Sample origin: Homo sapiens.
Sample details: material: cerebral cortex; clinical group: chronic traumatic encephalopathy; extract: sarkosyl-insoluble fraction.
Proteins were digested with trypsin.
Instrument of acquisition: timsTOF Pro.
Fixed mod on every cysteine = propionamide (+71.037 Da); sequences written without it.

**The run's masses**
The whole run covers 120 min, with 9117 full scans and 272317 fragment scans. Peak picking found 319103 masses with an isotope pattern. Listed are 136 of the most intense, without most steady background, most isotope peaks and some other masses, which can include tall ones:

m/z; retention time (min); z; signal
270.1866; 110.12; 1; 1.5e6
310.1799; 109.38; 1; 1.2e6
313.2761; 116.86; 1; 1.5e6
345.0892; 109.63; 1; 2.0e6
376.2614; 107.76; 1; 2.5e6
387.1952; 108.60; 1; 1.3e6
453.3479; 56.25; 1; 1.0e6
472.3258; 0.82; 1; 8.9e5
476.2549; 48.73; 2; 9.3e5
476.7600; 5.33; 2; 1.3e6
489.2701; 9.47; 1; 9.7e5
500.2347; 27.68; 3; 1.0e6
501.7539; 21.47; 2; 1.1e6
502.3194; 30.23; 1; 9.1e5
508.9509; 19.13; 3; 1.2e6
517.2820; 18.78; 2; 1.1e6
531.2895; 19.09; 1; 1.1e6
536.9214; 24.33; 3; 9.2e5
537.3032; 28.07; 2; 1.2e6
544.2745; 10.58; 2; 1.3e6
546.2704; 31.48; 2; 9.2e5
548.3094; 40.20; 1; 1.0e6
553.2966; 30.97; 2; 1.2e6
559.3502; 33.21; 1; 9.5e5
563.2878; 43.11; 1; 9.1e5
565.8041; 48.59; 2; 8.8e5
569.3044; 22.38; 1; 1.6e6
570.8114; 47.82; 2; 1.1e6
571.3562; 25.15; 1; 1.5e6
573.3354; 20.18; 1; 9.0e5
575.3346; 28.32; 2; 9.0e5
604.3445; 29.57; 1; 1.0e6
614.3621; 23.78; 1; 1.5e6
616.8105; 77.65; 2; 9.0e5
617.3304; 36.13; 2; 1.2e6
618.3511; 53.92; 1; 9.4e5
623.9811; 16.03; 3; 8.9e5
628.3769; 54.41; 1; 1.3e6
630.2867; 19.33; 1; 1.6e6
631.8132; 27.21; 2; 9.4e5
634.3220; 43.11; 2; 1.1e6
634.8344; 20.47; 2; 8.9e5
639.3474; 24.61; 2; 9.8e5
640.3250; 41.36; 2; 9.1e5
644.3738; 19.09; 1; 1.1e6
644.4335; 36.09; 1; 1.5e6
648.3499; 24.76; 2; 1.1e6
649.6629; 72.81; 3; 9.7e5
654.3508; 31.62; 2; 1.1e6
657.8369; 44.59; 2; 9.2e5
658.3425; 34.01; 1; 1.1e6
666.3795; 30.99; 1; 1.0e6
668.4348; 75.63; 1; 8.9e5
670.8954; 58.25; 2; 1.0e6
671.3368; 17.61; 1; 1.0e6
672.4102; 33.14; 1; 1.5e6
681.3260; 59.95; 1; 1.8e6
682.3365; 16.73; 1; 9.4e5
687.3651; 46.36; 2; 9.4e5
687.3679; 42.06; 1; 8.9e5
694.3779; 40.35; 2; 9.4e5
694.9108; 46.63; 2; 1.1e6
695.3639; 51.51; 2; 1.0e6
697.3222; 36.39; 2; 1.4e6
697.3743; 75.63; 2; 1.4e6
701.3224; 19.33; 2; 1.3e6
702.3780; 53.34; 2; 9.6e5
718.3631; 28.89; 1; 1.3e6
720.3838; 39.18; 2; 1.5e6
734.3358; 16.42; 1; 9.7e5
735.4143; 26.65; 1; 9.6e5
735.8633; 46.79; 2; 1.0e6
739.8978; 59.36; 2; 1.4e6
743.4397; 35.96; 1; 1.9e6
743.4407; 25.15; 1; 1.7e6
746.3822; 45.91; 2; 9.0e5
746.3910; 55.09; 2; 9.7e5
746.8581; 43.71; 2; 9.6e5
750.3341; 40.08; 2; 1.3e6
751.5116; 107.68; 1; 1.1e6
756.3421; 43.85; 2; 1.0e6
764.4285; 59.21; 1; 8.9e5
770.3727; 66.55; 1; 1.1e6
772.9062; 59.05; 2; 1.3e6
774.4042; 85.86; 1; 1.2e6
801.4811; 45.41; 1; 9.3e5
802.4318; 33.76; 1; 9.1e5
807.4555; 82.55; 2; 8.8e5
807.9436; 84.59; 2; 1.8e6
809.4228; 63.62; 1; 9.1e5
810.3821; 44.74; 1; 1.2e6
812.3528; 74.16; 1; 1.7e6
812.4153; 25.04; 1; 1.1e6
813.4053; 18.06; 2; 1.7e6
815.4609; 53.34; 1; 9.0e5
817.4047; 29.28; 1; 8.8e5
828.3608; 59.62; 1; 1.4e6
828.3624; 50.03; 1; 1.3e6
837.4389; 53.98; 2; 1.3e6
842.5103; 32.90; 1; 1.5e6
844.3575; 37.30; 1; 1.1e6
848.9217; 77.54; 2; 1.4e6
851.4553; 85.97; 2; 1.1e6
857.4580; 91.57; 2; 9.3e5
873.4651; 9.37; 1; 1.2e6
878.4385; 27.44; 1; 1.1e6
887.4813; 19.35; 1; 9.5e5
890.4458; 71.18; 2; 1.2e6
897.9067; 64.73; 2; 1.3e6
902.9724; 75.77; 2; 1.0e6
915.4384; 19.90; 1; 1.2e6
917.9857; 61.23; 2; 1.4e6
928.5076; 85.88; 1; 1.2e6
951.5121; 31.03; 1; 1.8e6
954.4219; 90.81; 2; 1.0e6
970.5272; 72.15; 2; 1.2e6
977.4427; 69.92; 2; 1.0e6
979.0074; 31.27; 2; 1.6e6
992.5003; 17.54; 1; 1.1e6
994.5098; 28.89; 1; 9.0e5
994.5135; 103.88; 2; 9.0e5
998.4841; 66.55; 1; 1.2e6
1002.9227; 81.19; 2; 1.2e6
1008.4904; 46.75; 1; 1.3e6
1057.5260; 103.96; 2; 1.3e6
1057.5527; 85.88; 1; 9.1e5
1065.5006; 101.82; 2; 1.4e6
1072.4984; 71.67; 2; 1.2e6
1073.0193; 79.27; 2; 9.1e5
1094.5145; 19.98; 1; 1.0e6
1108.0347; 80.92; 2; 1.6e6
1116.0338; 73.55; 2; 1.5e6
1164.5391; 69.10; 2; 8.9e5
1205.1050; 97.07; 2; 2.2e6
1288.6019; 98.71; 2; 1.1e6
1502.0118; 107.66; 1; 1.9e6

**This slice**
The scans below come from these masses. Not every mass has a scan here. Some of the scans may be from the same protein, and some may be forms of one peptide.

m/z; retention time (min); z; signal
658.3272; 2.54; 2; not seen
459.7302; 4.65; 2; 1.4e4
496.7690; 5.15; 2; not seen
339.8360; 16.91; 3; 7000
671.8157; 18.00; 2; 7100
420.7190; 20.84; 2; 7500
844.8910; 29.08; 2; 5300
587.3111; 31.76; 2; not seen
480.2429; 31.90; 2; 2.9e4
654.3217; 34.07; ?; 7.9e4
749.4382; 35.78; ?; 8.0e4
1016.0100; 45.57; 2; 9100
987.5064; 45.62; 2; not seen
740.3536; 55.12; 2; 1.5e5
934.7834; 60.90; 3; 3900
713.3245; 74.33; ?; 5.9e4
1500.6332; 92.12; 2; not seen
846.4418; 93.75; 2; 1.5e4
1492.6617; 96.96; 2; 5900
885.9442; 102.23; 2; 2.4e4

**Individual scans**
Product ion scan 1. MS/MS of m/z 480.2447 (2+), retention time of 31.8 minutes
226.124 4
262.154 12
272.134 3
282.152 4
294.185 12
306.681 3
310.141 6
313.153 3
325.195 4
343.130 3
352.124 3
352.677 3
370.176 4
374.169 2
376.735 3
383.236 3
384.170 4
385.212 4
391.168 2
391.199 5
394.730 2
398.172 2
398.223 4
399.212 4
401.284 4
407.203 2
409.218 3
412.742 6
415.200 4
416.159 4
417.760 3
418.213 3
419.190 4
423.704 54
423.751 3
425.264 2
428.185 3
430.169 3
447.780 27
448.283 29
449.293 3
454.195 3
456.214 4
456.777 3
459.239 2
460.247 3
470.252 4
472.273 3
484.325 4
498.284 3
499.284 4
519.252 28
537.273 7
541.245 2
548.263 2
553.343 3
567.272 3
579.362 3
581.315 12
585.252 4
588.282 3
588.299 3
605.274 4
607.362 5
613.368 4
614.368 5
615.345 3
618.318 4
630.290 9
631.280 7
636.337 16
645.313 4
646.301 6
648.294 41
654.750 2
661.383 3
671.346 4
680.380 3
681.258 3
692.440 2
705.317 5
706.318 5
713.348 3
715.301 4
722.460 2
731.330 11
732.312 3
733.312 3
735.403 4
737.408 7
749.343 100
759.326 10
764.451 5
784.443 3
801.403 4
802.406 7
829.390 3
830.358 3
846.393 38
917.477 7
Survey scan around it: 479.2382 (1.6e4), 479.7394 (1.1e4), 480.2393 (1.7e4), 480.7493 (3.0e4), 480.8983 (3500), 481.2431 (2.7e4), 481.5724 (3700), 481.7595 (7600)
Peptide: LPTEQESR (0.99)
Source protein: PHD finger protein 24 (PHF24, Q9UPV7)
Peak assignments: 749.343 [y6], 423.704 [y7++], 648.294 [y5], 846.393 [y7], 519.252 [y4], 294.185 [b3-H2O], 262.154 [y2], 731.330 [y6-H2O], 630.290 [y5-H2O], 631.280 [y5-NH3], 391.199 [y3], 585.252 [int. PTEQE], 732.312 [y6-NH3], 374.169 [y3-NH3]

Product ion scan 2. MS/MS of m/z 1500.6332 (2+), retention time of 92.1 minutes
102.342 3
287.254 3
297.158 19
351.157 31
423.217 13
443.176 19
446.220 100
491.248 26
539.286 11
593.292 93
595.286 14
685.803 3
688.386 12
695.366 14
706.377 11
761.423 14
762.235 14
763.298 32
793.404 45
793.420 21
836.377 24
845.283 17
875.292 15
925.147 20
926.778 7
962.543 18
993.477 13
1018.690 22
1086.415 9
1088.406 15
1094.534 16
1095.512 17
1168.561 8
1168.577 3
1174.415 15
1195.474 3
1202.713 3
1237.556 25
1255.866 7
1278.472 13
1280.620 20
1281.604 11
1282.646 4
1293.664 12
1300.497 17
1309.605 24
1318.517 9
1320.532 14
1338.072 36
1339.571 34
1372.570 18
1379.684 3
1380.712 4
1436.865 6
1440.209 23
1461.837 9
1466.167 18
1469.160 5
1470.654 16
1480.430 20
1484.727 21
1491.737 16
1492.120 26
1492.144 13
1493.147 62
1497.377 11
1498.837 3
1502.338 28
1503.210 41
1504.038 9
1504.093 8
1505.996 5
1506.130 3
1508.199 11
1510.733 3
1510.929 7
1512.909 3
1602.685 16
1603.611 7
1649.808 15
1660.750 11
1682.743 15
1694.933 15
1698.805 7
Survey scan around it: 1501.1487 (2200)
Peptide: EPVVNDEM[+15.9949]CDVCEVWTAESLFPCR (0.90)
Source protein: PHD finger protein 24 (PHF24, Q9UPV7)
Peak assignments: 446.220 [y3], 593.292 [y4], 793.404 [y6], 1338.072 [y21++], 1280.620 [y10], 1094.534 [y9], 1682.743 [y13], 1492.144 [parent-NH3++], 993.477 [y8], 539.286 [b5], 706.377 [y5], 1086.415 [b9-H2O], 1318.517 [b11], 1603.611 [b13-H2O], 1379.684 [y11]

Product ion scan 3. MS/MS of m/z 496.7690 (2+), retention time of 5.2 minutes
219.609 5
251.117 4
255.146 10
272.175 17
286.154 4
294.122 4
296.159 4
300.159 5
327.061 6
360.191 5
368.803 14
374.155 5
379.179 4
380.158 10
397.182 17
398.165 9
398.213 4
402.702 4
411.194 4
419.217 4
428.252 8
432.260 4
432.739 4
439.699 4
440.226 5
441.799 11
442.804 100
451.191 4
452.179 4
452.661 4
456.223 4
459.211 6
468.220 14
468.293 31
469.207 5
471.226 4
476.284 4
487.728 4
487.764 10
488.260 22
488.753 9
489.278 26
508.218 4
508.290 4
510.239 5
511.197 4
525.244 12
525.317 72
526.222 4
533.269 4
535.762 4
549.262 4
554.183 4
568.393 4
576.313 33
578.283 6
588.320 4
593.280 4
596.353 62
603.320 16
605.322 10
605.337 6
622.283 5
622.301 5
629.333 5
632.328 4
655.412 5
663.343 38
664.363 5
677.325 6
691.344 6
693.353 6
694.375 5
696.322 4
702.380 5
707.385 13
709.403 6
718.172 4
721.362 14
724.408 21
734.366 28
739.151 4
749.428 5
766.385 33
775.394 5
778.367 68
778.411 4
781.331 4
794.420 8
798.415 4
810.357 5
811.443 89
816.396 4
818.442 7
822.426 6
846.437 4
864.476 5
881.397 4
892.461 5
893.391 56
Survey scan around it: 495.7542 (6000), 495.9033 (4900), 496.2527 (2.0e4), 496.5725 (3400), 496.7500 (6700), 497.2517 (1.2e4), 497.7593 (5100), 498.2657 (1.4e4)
Peptide: not identified

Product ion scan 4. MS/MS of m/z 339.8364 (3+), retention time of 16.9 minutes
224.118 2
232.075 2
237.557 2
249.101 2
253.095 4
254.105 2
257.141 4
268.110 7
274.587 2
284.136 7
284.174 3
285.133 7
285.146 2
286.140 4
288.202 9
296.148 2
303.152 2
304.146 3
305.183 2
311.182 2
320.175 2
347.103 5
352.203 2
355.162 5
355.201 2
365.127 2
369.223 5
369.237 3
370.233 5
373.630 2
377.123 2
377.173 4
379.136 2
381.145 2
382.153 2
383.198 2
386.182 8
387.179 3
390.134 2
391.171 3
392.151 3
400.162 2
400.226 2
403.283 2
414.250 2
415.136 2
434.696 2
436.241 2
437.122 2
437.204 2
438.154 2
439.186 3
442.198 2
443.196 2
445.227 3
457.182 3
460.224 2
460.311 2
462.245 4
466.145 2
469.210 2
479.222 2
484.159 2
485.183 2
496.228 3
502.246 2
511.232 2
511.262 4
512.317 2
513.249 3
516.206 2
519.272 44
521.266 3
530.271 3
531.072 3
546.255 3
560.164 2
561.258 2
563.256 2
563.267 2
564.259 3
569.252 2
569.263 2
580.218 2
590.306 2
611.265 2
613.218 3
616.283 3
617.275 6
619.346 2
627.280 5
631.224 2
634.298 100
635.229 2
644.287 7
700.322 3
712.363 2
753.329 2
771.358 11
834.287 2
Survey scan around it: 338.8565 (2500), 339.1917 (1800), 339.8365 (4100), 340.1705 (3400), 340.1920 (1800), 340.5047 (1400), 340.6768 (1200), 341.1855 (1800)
Peptide: VFHDGCLR (0.99)
Source protein: PHD finger protein 24 (PHF24, Q9UPV7)
Peak assignments: 634.298 [y5], 519.272 [y4], 771.358 [y6], 288.202 [y2], 386.182 [y6++], 285.133 [int. FH], 617.275 [y5-NH3], 347.103 [int. DGC], 257.141 [int. FH-CO], 253.095 [int. HD], 377.173 [y6-H2O++], 462.245 [y3], 445.227 [y3-NH3], 616.283 [y5-H2O], 457.182 [int. FHDG], 400.162 [int. FHD], 232.075 [int. GC], 502.246 [y4-NH3], 484.159 [int. HDGC]

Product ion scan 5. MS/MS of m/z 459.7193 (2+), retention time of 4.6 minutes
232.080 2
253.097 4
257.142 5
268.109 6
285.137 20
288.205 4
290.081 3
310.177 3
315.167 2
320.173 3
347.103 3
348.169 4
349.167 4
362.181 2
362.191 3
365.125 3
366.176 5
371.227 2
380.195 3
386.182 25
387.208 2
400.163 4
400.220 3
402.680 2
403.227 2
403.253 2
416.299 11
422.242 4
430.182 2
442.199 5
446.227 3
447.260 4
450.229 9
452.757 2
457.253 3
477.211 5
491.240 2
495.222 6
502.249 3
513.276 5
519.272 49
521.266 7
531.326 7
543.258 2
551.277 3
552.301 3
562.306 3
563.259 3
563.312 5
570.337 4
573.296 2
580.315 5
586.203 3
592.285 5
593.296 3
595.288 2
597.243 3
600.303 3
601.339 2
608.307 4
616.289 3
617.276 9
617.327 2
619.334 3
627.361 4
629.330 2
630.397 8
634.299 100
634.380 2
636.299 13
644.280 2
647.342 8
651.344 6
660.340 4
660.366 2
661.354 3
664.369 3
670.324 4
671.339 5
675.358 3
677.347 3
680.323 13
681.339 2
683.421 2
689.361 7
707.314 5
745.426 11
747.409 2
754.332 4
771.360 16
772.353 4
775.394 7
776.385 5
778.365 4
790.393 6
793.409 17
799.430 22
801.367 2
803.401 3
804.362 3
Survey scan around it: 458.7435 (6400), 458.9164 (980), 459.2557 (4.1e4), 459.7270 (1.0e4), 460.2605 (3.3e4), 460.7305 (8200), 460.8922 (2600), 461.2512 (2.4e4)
Compared with scan 4, the neutral mass is about 99.06 Da lighter. Recurring here: scan 4's y2, y4, y5, y6 and y6++.
Peptide: FHDGCLR (0.90)
Source protein: PHD finger protein 24 (PHF24, Q9UPV7)
Peak assignments: 634.299 [y5], 519.272 [y4], 386.182 [y6++], 285.137 [b2], 771.360 [y6], 617.276 [y5-NH3], 257.142 [a2], 400.163 [b3], 288.205 [y2], 754.332 [y6-NH3], 347.103 [int. DGC], 502.249 [y4-NH3], 616.289 [y5-H2O]

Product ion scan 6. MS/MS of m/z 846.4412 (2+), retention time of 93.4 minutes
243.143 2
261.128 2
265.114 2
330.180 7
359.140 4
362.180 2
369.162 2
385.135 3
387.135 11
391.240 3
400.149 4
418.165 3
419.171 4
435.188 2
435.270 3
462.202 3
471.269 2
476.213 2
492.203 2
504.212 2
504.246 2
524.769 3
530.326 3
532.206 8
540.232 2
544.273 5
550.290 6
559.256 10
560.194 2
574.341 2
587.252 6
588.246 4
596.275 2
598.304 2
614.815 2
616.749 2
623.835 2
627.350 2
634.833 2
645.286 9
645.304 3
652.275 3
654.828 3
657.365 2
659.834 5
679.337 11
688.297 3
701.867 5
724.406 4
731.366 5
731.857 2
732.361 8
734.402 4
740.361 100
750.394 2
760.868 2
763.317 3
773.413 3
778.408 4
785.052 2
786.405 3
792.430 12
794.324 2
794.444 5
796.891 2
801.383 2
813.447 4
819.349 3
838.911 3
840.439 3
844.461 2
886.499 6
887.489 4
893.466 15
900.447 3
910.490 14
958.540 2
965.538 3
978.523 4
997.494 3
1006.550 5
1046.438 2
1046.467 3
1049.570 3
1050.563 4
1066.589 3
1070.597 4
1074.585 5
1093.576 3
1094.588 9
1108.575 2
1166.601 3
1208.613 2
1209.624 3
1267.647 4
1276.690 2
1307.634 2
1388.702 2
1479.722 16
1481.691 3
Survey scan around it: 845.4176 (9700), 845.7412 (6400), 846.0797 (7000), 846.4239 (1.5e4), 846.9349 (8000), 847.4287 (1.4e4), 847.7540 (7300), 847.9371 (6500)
Peptide: VIPDCSLTLEDFLR (0.99)
Source protein: PHD finger protein 24 (PHF24, Q9UPV7)
Peak assignments: 740.361 [y12++], 1479.722 [y12], 893.466 [y7], 792.430 [y6], 387.135 [int. PDC], 679.337 [y5], 550.290 [y4], 731.366 [y12-H2O++], 1006.550 [y8], 1267.647 [y10], 688.297 [int. PDCSLT], 435.270 [y3], 1093.576 [y9], 900.447 [b8], 476.213 [int. CSLT], 796.891 [y13++], 731.857 [y12-NH3++]

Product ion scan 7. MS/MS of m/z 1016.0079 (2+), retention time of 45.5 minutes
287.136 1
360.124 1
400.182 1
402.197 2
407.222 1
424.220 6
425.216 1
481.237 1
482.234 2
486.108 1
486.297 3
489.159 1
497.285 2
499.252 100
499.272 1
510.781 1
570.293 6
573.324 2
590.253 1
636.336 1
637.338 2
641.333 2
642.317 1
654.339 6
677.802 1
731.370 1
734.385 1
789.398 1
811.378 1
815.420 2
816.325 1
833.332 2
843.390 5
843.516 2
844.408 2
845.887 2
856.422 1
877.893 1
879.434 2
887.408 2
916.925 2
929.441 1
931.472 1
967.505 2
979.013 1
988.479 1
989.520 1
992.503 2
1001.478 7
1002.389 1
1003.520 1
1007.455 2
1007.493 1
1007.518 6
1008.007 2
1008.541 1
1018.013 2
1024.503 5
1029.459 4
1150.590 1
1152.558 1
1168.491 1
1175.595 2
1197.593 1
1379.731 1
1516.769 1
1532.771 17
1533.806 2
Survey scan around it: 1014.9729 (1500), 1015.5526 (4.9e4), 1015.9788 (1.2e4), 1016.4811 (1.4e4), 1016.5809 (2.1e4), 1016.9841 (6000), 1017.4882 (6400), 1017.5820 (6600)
Peptide: LPSPTSAPQQPASQAAPPTQG (0.90)
Source protein: Synapsin-1 (SYN1, P17600)
Peak assignments: 499.252 [y5], 1532.771 [b16], 1007.518 [b10], 570.293 [y6], 654.339 [b7], 424.220 [int. PPTQ], 1024.503 [y11], 402.197 [y4], 482.234 [y5-NH3], 641.333 [y7], 1175.595 [b12], 425.216 [int. APQQ], 856.422 [y9], 636.336 [b7-H2O], 989.520 [b10-H2O], 1152.558 [y12], 481.237 [y5-H2O], 1007.493 [parent-NH3++], 287.136 [y3-H2O]

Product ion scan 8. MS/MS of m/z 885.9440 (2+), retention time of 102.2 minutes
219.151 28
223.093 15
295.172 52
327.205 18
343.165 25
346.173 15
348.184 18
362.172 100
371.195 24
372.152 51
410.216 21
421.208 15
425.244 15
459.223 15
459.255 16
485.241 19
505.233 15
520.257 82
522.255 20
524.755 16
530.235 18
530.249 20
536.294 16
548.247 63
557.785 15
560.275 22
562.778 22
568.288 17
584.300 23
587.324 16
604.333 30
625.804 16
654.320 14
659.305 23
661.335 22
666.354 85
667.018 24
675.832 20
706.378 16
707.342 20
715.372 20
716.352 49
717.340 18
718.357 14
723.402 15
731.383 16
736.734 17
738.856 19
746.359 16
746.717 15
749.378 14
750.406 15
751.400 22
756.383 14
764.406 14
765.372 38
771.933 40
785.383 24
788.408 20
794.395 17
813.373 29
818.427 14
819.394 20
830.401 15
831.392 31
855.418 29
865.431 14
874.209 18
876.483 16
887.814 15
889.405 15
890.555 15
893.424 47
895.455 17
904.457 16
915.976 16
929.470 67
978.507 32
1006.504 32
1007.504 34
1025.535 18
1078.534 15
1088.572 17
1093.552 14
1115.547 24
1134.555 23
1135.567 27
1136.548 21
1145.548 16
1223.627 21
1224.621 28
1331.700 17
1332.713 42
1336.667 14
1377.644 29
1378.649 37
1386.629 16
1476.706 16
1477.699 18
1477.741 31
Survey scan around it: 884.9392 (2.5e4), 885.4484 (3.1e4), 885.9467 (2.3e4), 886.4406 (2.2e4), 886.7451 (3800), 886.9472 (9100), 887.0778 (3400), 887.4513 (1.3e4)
Peptide: FVDWPTFLQENVLY (0.99)
Source protein: PHD finger protein 24 (PHF24, Q9UPV7)
Peak assignments: 362.172 [b3], 520.257 [a4], 548.247 [b4], 893.424 [b7], 765.372 [y6], 1378.649 [b11 13C], 1007.504 [y8-H2O], 1006.504 [b8], 978.507 [a8], 1377.644 [b11], 1224.621 [y10 13C], 219.151 [a2], 1135.567 [b9 13C], 1134.555 [b9], 1223.627 [y10], 1477.699 [b12 13C], 1025.535 [y8], 530.235 [b4-H2O], 746.359 [b6], 1476.706 [b12], 718.357 [a6]

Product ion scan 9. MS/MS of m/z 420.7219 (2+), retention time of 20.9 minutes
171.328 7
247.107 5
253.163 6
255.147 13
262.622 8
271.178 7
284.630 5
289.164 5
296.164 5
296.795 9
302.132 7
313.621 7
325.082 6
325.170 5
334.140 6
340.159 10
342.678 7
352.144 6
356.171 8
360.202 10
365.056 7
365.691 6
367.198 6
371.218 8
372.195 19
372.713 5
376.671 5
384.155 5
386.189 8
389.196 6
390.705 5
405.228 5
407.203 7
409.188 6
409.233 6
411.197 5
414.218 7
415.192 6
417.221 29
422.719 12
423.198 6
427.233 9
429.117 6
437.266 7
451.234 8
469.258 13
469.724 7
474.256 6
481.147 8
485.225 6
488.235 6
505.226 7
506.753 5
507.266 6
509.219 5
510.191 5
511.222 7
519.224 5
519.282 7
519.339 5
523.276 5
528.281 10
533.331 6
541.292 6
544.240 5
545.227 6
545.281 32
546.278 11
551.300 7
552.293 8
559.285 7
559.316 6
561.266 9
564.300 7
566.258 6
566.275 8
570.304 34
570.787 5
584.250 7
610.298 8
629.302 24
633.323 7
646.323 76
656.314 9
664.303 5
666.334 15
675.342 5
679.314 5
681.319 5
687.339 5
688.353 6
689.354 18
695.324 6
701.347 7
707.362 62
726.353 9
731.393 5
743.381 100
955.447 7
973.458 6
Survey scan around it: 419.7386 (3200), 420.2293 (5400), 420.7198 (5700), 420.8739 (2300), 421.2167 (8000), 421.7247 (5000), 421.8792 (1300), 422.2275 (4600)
Peptide: PPTQGQGR (0.99)
Source protein: Synapsin-1 (SYN1, P17600)
Peak assignments: 743.381 [y7], 646.323 [y6], 545.281 [y5], 417.221 [y4], 629.302 [y6-NH3], 372.195 [y7++], 666.334 [b7], 360.202 [y3], 726.353 [y7-NH3], 415.192 [int. TQGQ], 296.164 [b3]

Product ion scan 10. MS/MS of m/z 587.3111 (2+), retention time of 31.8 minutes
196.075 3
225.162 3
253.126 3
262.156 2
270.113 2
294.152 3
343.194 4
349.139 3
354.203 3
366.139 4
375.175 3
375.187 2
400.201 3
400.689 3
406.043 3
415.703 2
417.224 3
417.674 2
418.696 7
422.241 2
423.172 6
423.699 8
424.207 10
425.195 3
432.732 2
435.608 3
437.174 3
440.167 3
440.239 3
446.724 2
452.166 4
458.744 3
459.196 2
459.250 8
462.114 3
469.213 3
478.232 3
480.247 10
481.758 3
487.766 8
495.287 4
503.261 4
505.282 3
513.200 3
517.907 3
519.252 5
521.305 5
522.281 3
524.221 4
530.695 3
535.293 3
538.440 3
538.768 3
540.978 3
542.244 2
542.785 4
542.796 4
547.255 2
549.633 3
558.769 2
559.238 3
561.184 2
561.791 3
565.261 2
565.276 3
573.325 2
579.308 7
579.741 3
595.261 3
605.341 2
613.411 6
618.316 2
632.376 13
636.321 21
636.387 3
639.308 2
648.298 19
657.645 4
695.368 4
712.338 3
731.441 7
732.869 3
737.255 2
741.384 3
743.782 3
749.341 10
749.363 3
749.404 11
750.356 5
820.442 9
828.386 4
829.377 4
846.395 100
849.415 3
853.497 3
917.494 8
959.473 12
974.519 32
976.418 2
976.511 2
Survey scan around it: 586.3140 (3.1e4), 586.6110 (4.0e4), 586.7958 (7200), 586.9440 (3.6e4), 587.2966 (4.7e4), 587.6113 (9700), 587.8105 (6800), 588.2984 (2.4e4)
Relative to scan 1, the neutral mass is about 214.13 Da heavier. Shared peaks include that scan's y2, y4, y5, y6, y7 and y7++.
Peptide: TLLPTEQESR (0.99)
Source protein: PHD finger protein 24 (PHF24, Q9UPV7)
Peak assignments: 846.395 [y7], 648.298 [y5], 959.473 [y8], 480.247 [y8++], 749.341 [y6], 423.699 [y7++], 519.252 [y4], 828.386 [y7-H2O], 829.377 [y7-NH3], 375.175 [y6++], 262.156 [y2]

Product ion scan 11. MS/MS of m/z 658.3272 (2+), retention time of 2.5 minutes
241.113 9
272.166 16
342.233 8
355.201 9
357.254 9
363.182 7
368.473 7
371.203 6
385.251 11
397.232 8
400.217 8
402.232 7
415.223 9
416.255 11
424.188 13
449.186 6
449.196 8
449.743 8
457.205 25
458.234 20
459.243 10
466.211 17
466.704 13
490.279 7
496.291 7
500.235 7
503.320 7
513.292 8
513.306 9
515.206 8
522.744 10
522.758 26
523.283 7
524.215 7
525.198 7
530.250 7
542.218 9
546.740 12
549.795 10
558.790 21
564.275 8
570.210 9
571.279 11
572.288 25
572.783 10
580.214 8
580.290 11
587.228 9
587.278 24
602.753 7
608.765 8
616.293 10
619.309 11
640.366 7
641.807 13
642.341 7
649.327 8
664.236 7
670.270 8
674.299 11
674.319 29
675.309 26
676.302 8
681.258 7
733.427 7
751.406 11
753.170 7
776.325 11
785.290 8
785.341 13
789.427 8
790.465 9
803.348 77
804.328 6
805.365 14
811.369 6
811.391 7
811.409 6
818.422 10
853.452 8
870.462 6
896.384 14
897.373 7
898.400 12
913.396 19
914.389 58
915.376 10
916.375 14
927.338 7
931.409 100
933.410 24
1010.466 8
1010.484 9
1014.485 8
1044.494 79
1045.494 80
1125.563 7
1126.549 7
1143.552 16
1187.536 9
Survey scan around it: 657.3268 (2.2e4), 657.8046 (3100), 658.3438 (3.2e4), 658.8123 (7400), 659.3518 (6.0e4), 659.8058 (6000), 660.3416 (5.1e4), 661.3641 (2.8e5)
Peptide: TAVIQESESHSK (0.99)
Source protein: ATP-binding cassette sub-family D member 2 (ABCD2, Q9UBJ2)
Peak assignments: 931.409 [y8], 1045.494 [y9 13C], 1044.494 [y9], 803.348 [y7], 914.389 [y8-NH3], 674.319 [y6], 522.758 [y9++], 457.205 [y8-H2O++], 572.288 [y10++], 587.278 [y5], 458.234 [y4], 913.396 [y8-H2O], 466.211 [y8++], 1143.552 [y10], 785.341 [y7-H2O], 385.251 [b4], 513.306 [b5], 649.327 [parent-H2O++], 1125.563 [y10-H2O], 1126.549 [y10-NH3], 642.341 [b6], 371.203 [y3]

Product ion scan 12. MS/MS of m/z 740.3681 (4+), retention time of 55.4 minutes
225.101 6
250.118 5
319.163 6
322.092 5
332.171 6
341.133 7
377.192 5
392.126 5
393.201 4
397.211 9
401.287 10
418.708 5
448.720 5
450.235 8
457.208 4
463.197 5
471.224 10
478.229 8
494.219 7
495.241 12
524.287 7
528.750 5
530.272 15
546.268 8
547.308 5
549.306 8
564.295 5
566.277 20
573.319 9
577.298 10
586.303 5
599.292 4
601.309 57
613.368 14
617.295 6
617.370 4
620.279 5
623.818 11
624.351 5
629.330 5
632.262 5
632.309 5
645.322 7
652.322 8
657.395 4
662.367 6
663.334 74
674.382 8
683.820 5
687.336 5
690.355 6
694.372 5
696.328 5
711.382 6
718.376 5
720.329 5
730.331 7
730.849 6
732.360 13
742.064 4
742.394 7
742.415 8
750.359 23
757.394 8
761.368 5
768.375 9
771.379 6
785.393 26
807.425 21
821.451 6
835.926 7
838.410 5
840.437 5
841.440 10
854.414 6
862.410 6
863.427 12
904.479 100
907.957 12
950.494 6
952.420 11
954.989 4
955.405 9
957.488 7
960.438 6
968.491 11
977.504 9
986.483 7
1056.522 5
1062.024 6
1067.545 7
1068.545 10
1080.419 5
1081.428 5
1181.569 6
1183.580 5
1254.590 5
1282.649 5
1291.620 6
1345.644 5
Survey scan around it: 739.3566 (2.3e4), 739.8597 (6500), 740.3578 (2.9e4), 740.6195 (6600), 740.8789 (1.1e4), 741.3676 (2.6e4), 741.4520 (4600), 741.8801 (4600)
Peptide: RFPEAPSCSVSISHVGPIADSSPASSSSK (0.90)
Source protein: PHD finger protein 24 (PHF24, Q9UPV7)
Peak assignments: 663.334 [y7], 601.309 [b5], 785.393 [b7], 750.359 [y8], 566.277 [y6], 530.272 [b4], 495.241 [y5], 863.427 [b16++], 968.491 [b18++], 952.420 [y10], 471.224 [b8-H2O++], 768.375 [b7-NH3], 397.211 [int. PIAD], 757.394 [a7], 645.322 [y7-H2O], 332.171 [y7++], 854.414 [b16-H2O++], 617.295 [y13++], 1345.644 [b12], 393.201 [b7++]

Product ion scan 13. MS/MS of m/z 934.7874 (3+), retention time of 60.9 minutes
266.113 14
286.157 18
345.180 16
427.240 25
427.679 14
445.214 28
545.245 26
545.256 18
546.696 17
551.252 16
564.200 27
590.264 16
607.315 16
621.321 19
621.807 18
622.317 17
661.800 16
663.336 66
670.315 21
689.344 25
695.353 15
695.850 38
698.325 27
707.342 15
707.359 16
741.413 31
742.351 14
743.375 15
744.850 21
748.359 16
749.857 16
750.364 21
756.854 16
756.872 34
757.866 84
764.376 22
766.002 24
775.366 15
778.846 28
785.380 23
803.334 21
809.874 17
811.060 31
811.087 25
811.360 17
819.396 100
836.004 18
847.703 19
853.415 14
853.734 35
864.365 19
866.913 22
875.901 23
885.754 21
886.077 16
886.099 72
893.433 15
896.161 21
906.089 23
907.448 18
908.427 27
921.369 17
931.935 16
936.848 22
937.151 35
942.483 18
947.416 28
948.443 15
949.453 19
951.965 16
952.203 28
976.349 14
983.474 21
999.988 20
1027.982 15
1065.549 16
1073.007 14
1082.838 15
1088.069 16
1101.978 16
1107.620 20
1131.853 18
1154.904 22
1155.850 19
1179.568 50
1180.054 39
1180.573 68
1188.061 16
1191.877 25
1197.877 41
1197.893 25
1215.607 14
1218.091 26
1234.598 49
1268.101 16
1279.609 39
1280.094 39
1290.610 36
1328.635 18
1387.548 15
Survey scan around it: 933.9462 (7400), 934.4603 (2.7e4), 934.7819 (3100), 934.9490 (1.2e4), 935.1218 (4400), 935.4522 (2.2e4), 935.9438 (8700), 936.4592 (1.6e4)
Against scan 12, this peptide measures about 156.10 Da lighter. The peaks in common include that scan's y7 and y8. Shifted by that mass, divided by the ion's charge: that scan's b5 to 445.214 (b4 here), b16++ to 785.380 (b15++ here).
Peptide: FPEAPSCSVSISHVGPIADSSPASSSSK (0.90)
Source protein: PHD finger protein 24 (PHF24, Q9UPV7)
Peak assignments: 819.396 [y9-H2O], 663.336 [y7], 1179.568 [y24++], 1279.609 [y26++], 1290.610 [y14], 445.214 [b4], 698.325 [b13-H2O++], 785.380 [b15++], 885.754 [y27+++], 750.364 [y8], 803.334 [b7], 983.474 [b19++], 907.448 [y19++], 1328.635 [b27++], 756.854 [b14++], 695.353 [y15++], 1215.607 [y13-H2O]

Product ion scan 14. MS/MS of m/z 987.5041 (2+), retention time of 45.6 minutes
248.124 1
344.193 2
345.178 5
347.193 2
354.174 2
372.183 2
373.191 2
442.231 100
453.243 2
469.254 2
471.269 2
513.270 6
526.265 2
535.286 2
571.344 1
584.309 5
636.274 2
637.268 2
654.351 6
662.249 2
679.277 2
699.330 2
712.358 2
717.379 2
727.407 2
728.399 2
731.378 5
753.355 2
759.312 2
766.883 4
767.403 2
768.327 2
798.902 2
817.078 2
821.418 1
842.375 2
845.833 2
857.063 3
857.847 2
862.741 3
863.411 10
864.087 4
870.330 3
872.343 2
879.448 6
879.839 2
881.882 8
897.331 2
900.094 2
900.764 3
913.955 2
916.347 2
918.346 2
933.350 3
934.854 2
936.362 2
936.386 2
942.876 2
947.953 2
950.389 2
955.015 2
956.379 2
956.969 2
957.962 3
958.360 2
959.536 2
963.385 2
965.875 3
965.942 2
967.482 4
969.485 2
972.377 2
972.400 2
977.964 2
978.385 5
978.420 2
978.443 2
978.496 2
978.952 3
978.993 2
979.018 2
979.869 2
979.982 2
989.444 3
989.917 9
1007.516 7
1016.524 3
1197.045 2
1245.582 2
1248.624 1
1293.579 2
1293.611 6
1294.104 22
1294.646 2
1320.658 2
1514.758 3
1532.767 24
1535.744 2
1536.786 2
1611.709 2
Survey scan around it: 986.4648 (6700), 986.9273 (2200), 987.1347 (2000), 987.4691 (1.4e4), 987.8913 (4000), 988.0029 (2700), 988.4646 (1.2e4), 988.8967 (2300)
Against scan 7, the neutral mass is about 57.01 Da lighter. Recurring here: that scan's b7, b10 and b16. Moved by the same mass: that scan's y11 to 967.482 (y10 here).
Peptide: LPSPTSAPQQPASQAAPPTQ (0.90)
Source protein: Synapsin-1 (SYN1, P17600)
Peak assignments: 442.231 [y4], 1532.767 [b16], 1007.516 [b10], 879.448 [b9], 654.351 [b7], 513.270 [y5], 584.309 [y6], 345.178 [y3], 967.482 [y10], 1514.758 [b16-H2O], 978.993 [parent-NH3++], 712.358 [y7], 978.496 [parent-H2O++], 1320.658 [y13], 526.265 [int. PASQAA], 248.124 [y2]

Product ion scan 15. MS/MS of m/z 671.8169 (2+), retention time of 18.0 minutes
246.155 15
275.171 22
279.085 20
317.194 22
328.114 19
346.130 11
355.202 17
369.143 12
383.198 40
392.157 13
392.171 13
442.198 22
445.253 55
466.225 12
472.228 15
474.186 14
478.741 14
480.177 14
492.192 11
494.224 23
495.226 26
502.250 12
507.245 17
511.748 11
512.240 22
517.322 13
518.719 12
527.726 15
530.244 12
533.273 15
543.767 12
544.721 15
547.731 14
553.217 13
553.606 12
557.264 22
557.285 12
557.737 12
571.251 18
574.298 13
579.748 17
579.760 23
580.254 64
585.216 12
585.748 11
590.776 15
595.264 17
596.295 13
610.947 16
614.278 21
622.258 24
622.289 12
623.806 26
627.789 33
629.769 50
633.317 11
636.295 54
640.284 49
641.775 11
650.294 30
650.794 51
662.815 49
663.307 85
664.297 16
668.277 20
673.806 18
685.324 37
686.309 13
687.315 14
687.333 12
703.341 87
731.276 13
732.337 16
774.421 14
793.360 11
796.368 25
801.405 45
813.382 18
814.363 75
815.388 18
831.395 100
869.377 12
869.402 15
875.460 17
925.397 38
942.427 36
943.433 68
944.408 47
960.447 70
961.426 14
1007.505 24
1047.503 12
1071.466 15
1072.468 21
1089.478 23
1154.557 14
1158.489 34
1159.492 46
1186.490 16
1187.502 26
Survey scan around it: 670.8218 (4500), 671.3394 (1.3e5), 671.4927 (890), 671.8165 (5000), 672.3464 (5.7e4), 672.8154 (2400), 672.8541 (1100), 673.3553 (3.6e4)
Peptide: ALS[-18.0106]EEQEEQAAR (0.55) / ALSEE[-18.0106]QEEQAAR (0.20) / ALSE[-18.0106]EQEEQAAR (0.15)
These differ only in where the modification sits.
Source protein: PHD finger protein 24 (PHF24, Q9UPV7)
Peak assignments for the leading candidate: 831.395 [y7], 703.341 [y6], 663.307 [parent-NH3++], 814.363 [y7-NH3], 960.447 [y8], 445.253 [y4], 636.295 [y11++], 640.284 [b6], 662.815 [parent-H2O++], 1159.492 [y10 13C], 383.198 [b4], 685.324 [y6-H2O], 942.427 [y8-H2O], 1158.489 [y10], 627.789 [y11-NH3++], 494.224 [b5-H2O], 1089.478 [y9], 579.760 [y10++], 512.240 [b5], 317.194 [y3], 557.264 [y5-NH3], 1072.468 [y9-NH3], 328.114 [int. S[-18.0106]EE], 813.382 [y7-H2O], 571.251 [y10-NH3++], 246.155 [y2], 1071.466 [y9-H2O], 686.309 [y6-NH3], 574.298 [y5], 622.289 [b6-H2O]

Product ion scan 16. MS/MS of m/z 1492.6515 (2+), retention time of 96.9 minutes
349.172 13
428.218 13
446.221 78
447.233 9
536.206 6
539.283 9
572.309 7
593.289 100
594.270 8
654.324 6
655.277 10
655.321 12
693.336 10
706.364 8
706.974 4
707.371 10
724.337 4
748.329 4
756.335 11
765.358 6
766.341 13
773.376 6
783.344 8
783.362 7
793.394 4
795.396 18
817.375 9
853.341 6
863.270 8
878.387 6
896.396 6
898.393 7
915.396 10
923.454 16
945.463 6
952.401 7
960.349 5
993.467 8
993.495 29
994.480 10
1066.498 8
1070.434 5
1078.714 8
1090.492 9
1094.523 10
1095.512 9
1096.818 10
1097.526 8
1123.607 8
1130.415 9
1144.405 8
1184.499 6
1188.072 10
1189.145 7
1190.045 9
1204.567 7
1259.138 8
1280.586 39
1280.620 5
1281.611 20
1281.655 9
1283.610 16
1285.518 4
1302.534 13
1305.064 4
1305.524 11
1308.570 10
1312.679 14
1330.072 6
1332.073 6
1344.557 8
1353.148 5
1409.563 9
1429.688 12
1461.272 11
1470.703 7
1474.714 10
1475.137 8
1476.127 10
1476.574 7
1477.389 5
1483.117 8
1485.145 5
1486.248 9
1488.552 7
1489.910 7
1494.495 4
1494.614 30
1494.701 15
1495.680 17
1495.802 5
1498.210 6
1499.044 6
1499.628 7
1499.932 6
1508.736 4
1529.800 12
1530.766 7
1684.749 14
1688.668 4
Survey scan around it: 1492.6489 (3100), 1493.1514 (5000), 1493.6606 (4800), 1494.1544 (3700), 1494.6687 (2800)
Relative to scan 2, the neutral mass is about 15.96 Da lighter. The peaks in common include that scan's b5, y3, y4, y5, y6, y8, y9 and y10. Moved by the same mass, divided by the ion's charge: that scan's b11 to 1302.534, y21++ to 1330.072.
Peptide: EPVVNDEMCDVCEVWTAESLFPCR (0.98)
Source protein: PHD finger protein 24 (PHF24, Q9UPV7)
Peak assignments: 593.289 [y4], 446.221 [y3], 993.495 [y8], 1302.534 [b11], 349.172 [y2], 1094.523 [y9], 539.283 [b5], 706.364 [y5], 783.344 [b7], 1476.574 [b12], 1330.072 [y21++], 896.396 [b8-H2O], 1070.434 [b9-H2O], 1280.620 [y10], 1508.736 [y12], 793.394 [y6], 1285.518 [b11-NH3]

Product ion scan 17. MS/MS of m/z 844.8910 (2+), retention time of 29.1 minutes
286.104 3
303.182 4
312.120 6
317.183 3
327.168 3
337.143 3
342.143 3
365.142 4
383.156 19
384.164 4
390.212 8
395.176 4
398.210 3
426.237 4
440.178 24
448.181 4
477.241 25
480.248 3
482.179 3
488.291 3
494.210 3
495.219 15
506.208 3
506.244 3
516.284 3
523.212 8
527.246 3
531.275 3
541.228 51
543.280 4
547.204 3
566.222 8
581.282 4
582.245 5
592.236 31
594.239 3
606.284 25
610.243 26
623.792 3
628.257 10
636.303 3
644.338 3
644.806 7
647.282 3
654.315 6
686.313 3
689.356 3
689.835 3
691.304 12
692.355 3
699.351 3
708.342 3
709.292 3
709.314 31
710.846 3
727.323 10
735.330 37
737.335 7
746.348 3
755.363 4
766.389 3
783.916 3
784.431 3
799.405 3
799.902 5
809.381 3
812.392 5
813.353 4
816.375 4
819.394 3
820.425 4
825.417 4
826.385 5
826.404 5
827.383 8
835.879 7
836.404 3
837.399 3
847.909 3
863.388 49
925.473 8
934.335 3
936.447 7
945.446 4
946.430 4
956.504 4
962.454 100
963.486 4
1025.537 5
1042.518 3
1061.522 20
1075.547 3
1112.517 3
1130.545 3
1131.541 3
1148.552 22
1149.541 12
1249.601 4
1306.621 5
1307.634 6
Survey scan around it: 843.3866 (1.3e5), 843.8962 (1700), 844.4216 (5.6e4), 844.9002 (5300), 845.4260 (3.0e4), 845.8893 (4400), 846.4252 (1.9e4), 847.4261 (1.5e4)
Peptide: [-18.0106]-EAEAGTSVVQEESSAGR (0.75)
Source protein: PHD finger protein 24 (PHF24, Q9UPV7), if the peptide is right
Peak assignments: 962.454 [y9], 541.228 [b6], 863.388 [y8], 735.330 [y7], 709.314 [b8-H2O], 610.243 [b7-H2O], 606.284 [y6], 477.241 [y5], 440.178 [b5], 1148.552 [y11], 1061.522 [y10], 383.156 [b4], 628.257 [b7], 727.323 [b8], 523.212 [b6-H2O], 390.212 [y4], 644.806 [y13-H2O++], 936.447 [b10-H2O], 835.879 [parent-H2O++], 312.120 [b3], 1307.634 [y13 13C], 826.385 [b9], 1306.621 [y13], 365.142 [b4-H2O], 1249.601 [y12], 303.182 [y3], 1131.541 [y11-NH3], 1130.545 [y11-H2O]

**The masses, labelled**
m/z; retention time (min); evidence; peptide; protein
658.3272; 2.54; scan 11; TAVIQESESHSK; ABCD2
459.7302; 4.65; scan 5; FHDGCLR; PHF24
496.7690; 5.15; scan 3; unassigned; -
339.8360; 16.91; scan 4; VFHDGCLR; PHF24
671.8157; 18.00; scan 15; ALS[-18.0106]EEQEEQAAR (site uncertain); PHF24
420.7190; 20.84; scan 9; PPTQGQGR; SYN1
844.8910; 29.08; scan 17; [-18.0106]-EAEAGTSVVQEESSAGR (uncertain); PHF24, if the peptide is right
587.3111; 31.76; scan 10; TLLPTEQESR; PHF24
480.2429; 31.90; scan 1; LPTEQESR; PHF24
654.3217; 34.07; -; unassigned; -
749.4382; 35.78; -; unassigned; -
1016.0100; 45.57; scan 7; LPSPTSAPQQPASQAAPPTQG; SYN1
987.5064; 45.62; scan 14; LPSPTSAPQQPASQAAPPTQ; SYN1
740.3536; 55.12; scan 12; RFPEAPSCSVSISHVGPIADSSPASSSSK; PHF24
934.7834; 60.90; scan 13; FPEAPSCSVSISHVGPIADSSPASSSSK; PHF24
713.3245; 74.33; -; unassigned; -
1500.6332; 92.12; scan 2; EPVVNDEM[+15.9949]CDVCEVWTAESLFPCR; PHF24
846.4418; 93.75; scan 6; VIPDCSLTLEDFLR; PHF24
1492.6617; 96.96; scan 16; EPVVNDEMCDVCEVWTAESLFPCR; PHF24
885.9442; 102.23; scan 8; FVDWPTFLQENVLY; PHF24

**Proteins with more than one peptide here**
- Scans 1, 2, 4, 5, 6, 8, 10, 12, 13, 15 and 16: 10 peptides of PHD finger protein 24 (PHF24, Q9UPV7). These scans cover residues 125-148, 153-160, 212-225, 239-250, 327-355 and 360-383 of its 400 residues. Scan 17 may belong here too.
- Scans 7, 9 and 14: 3 peptides of Synapsin-1 (SYN1, P17600). These scans cover residues 508-531 of its 705 residues.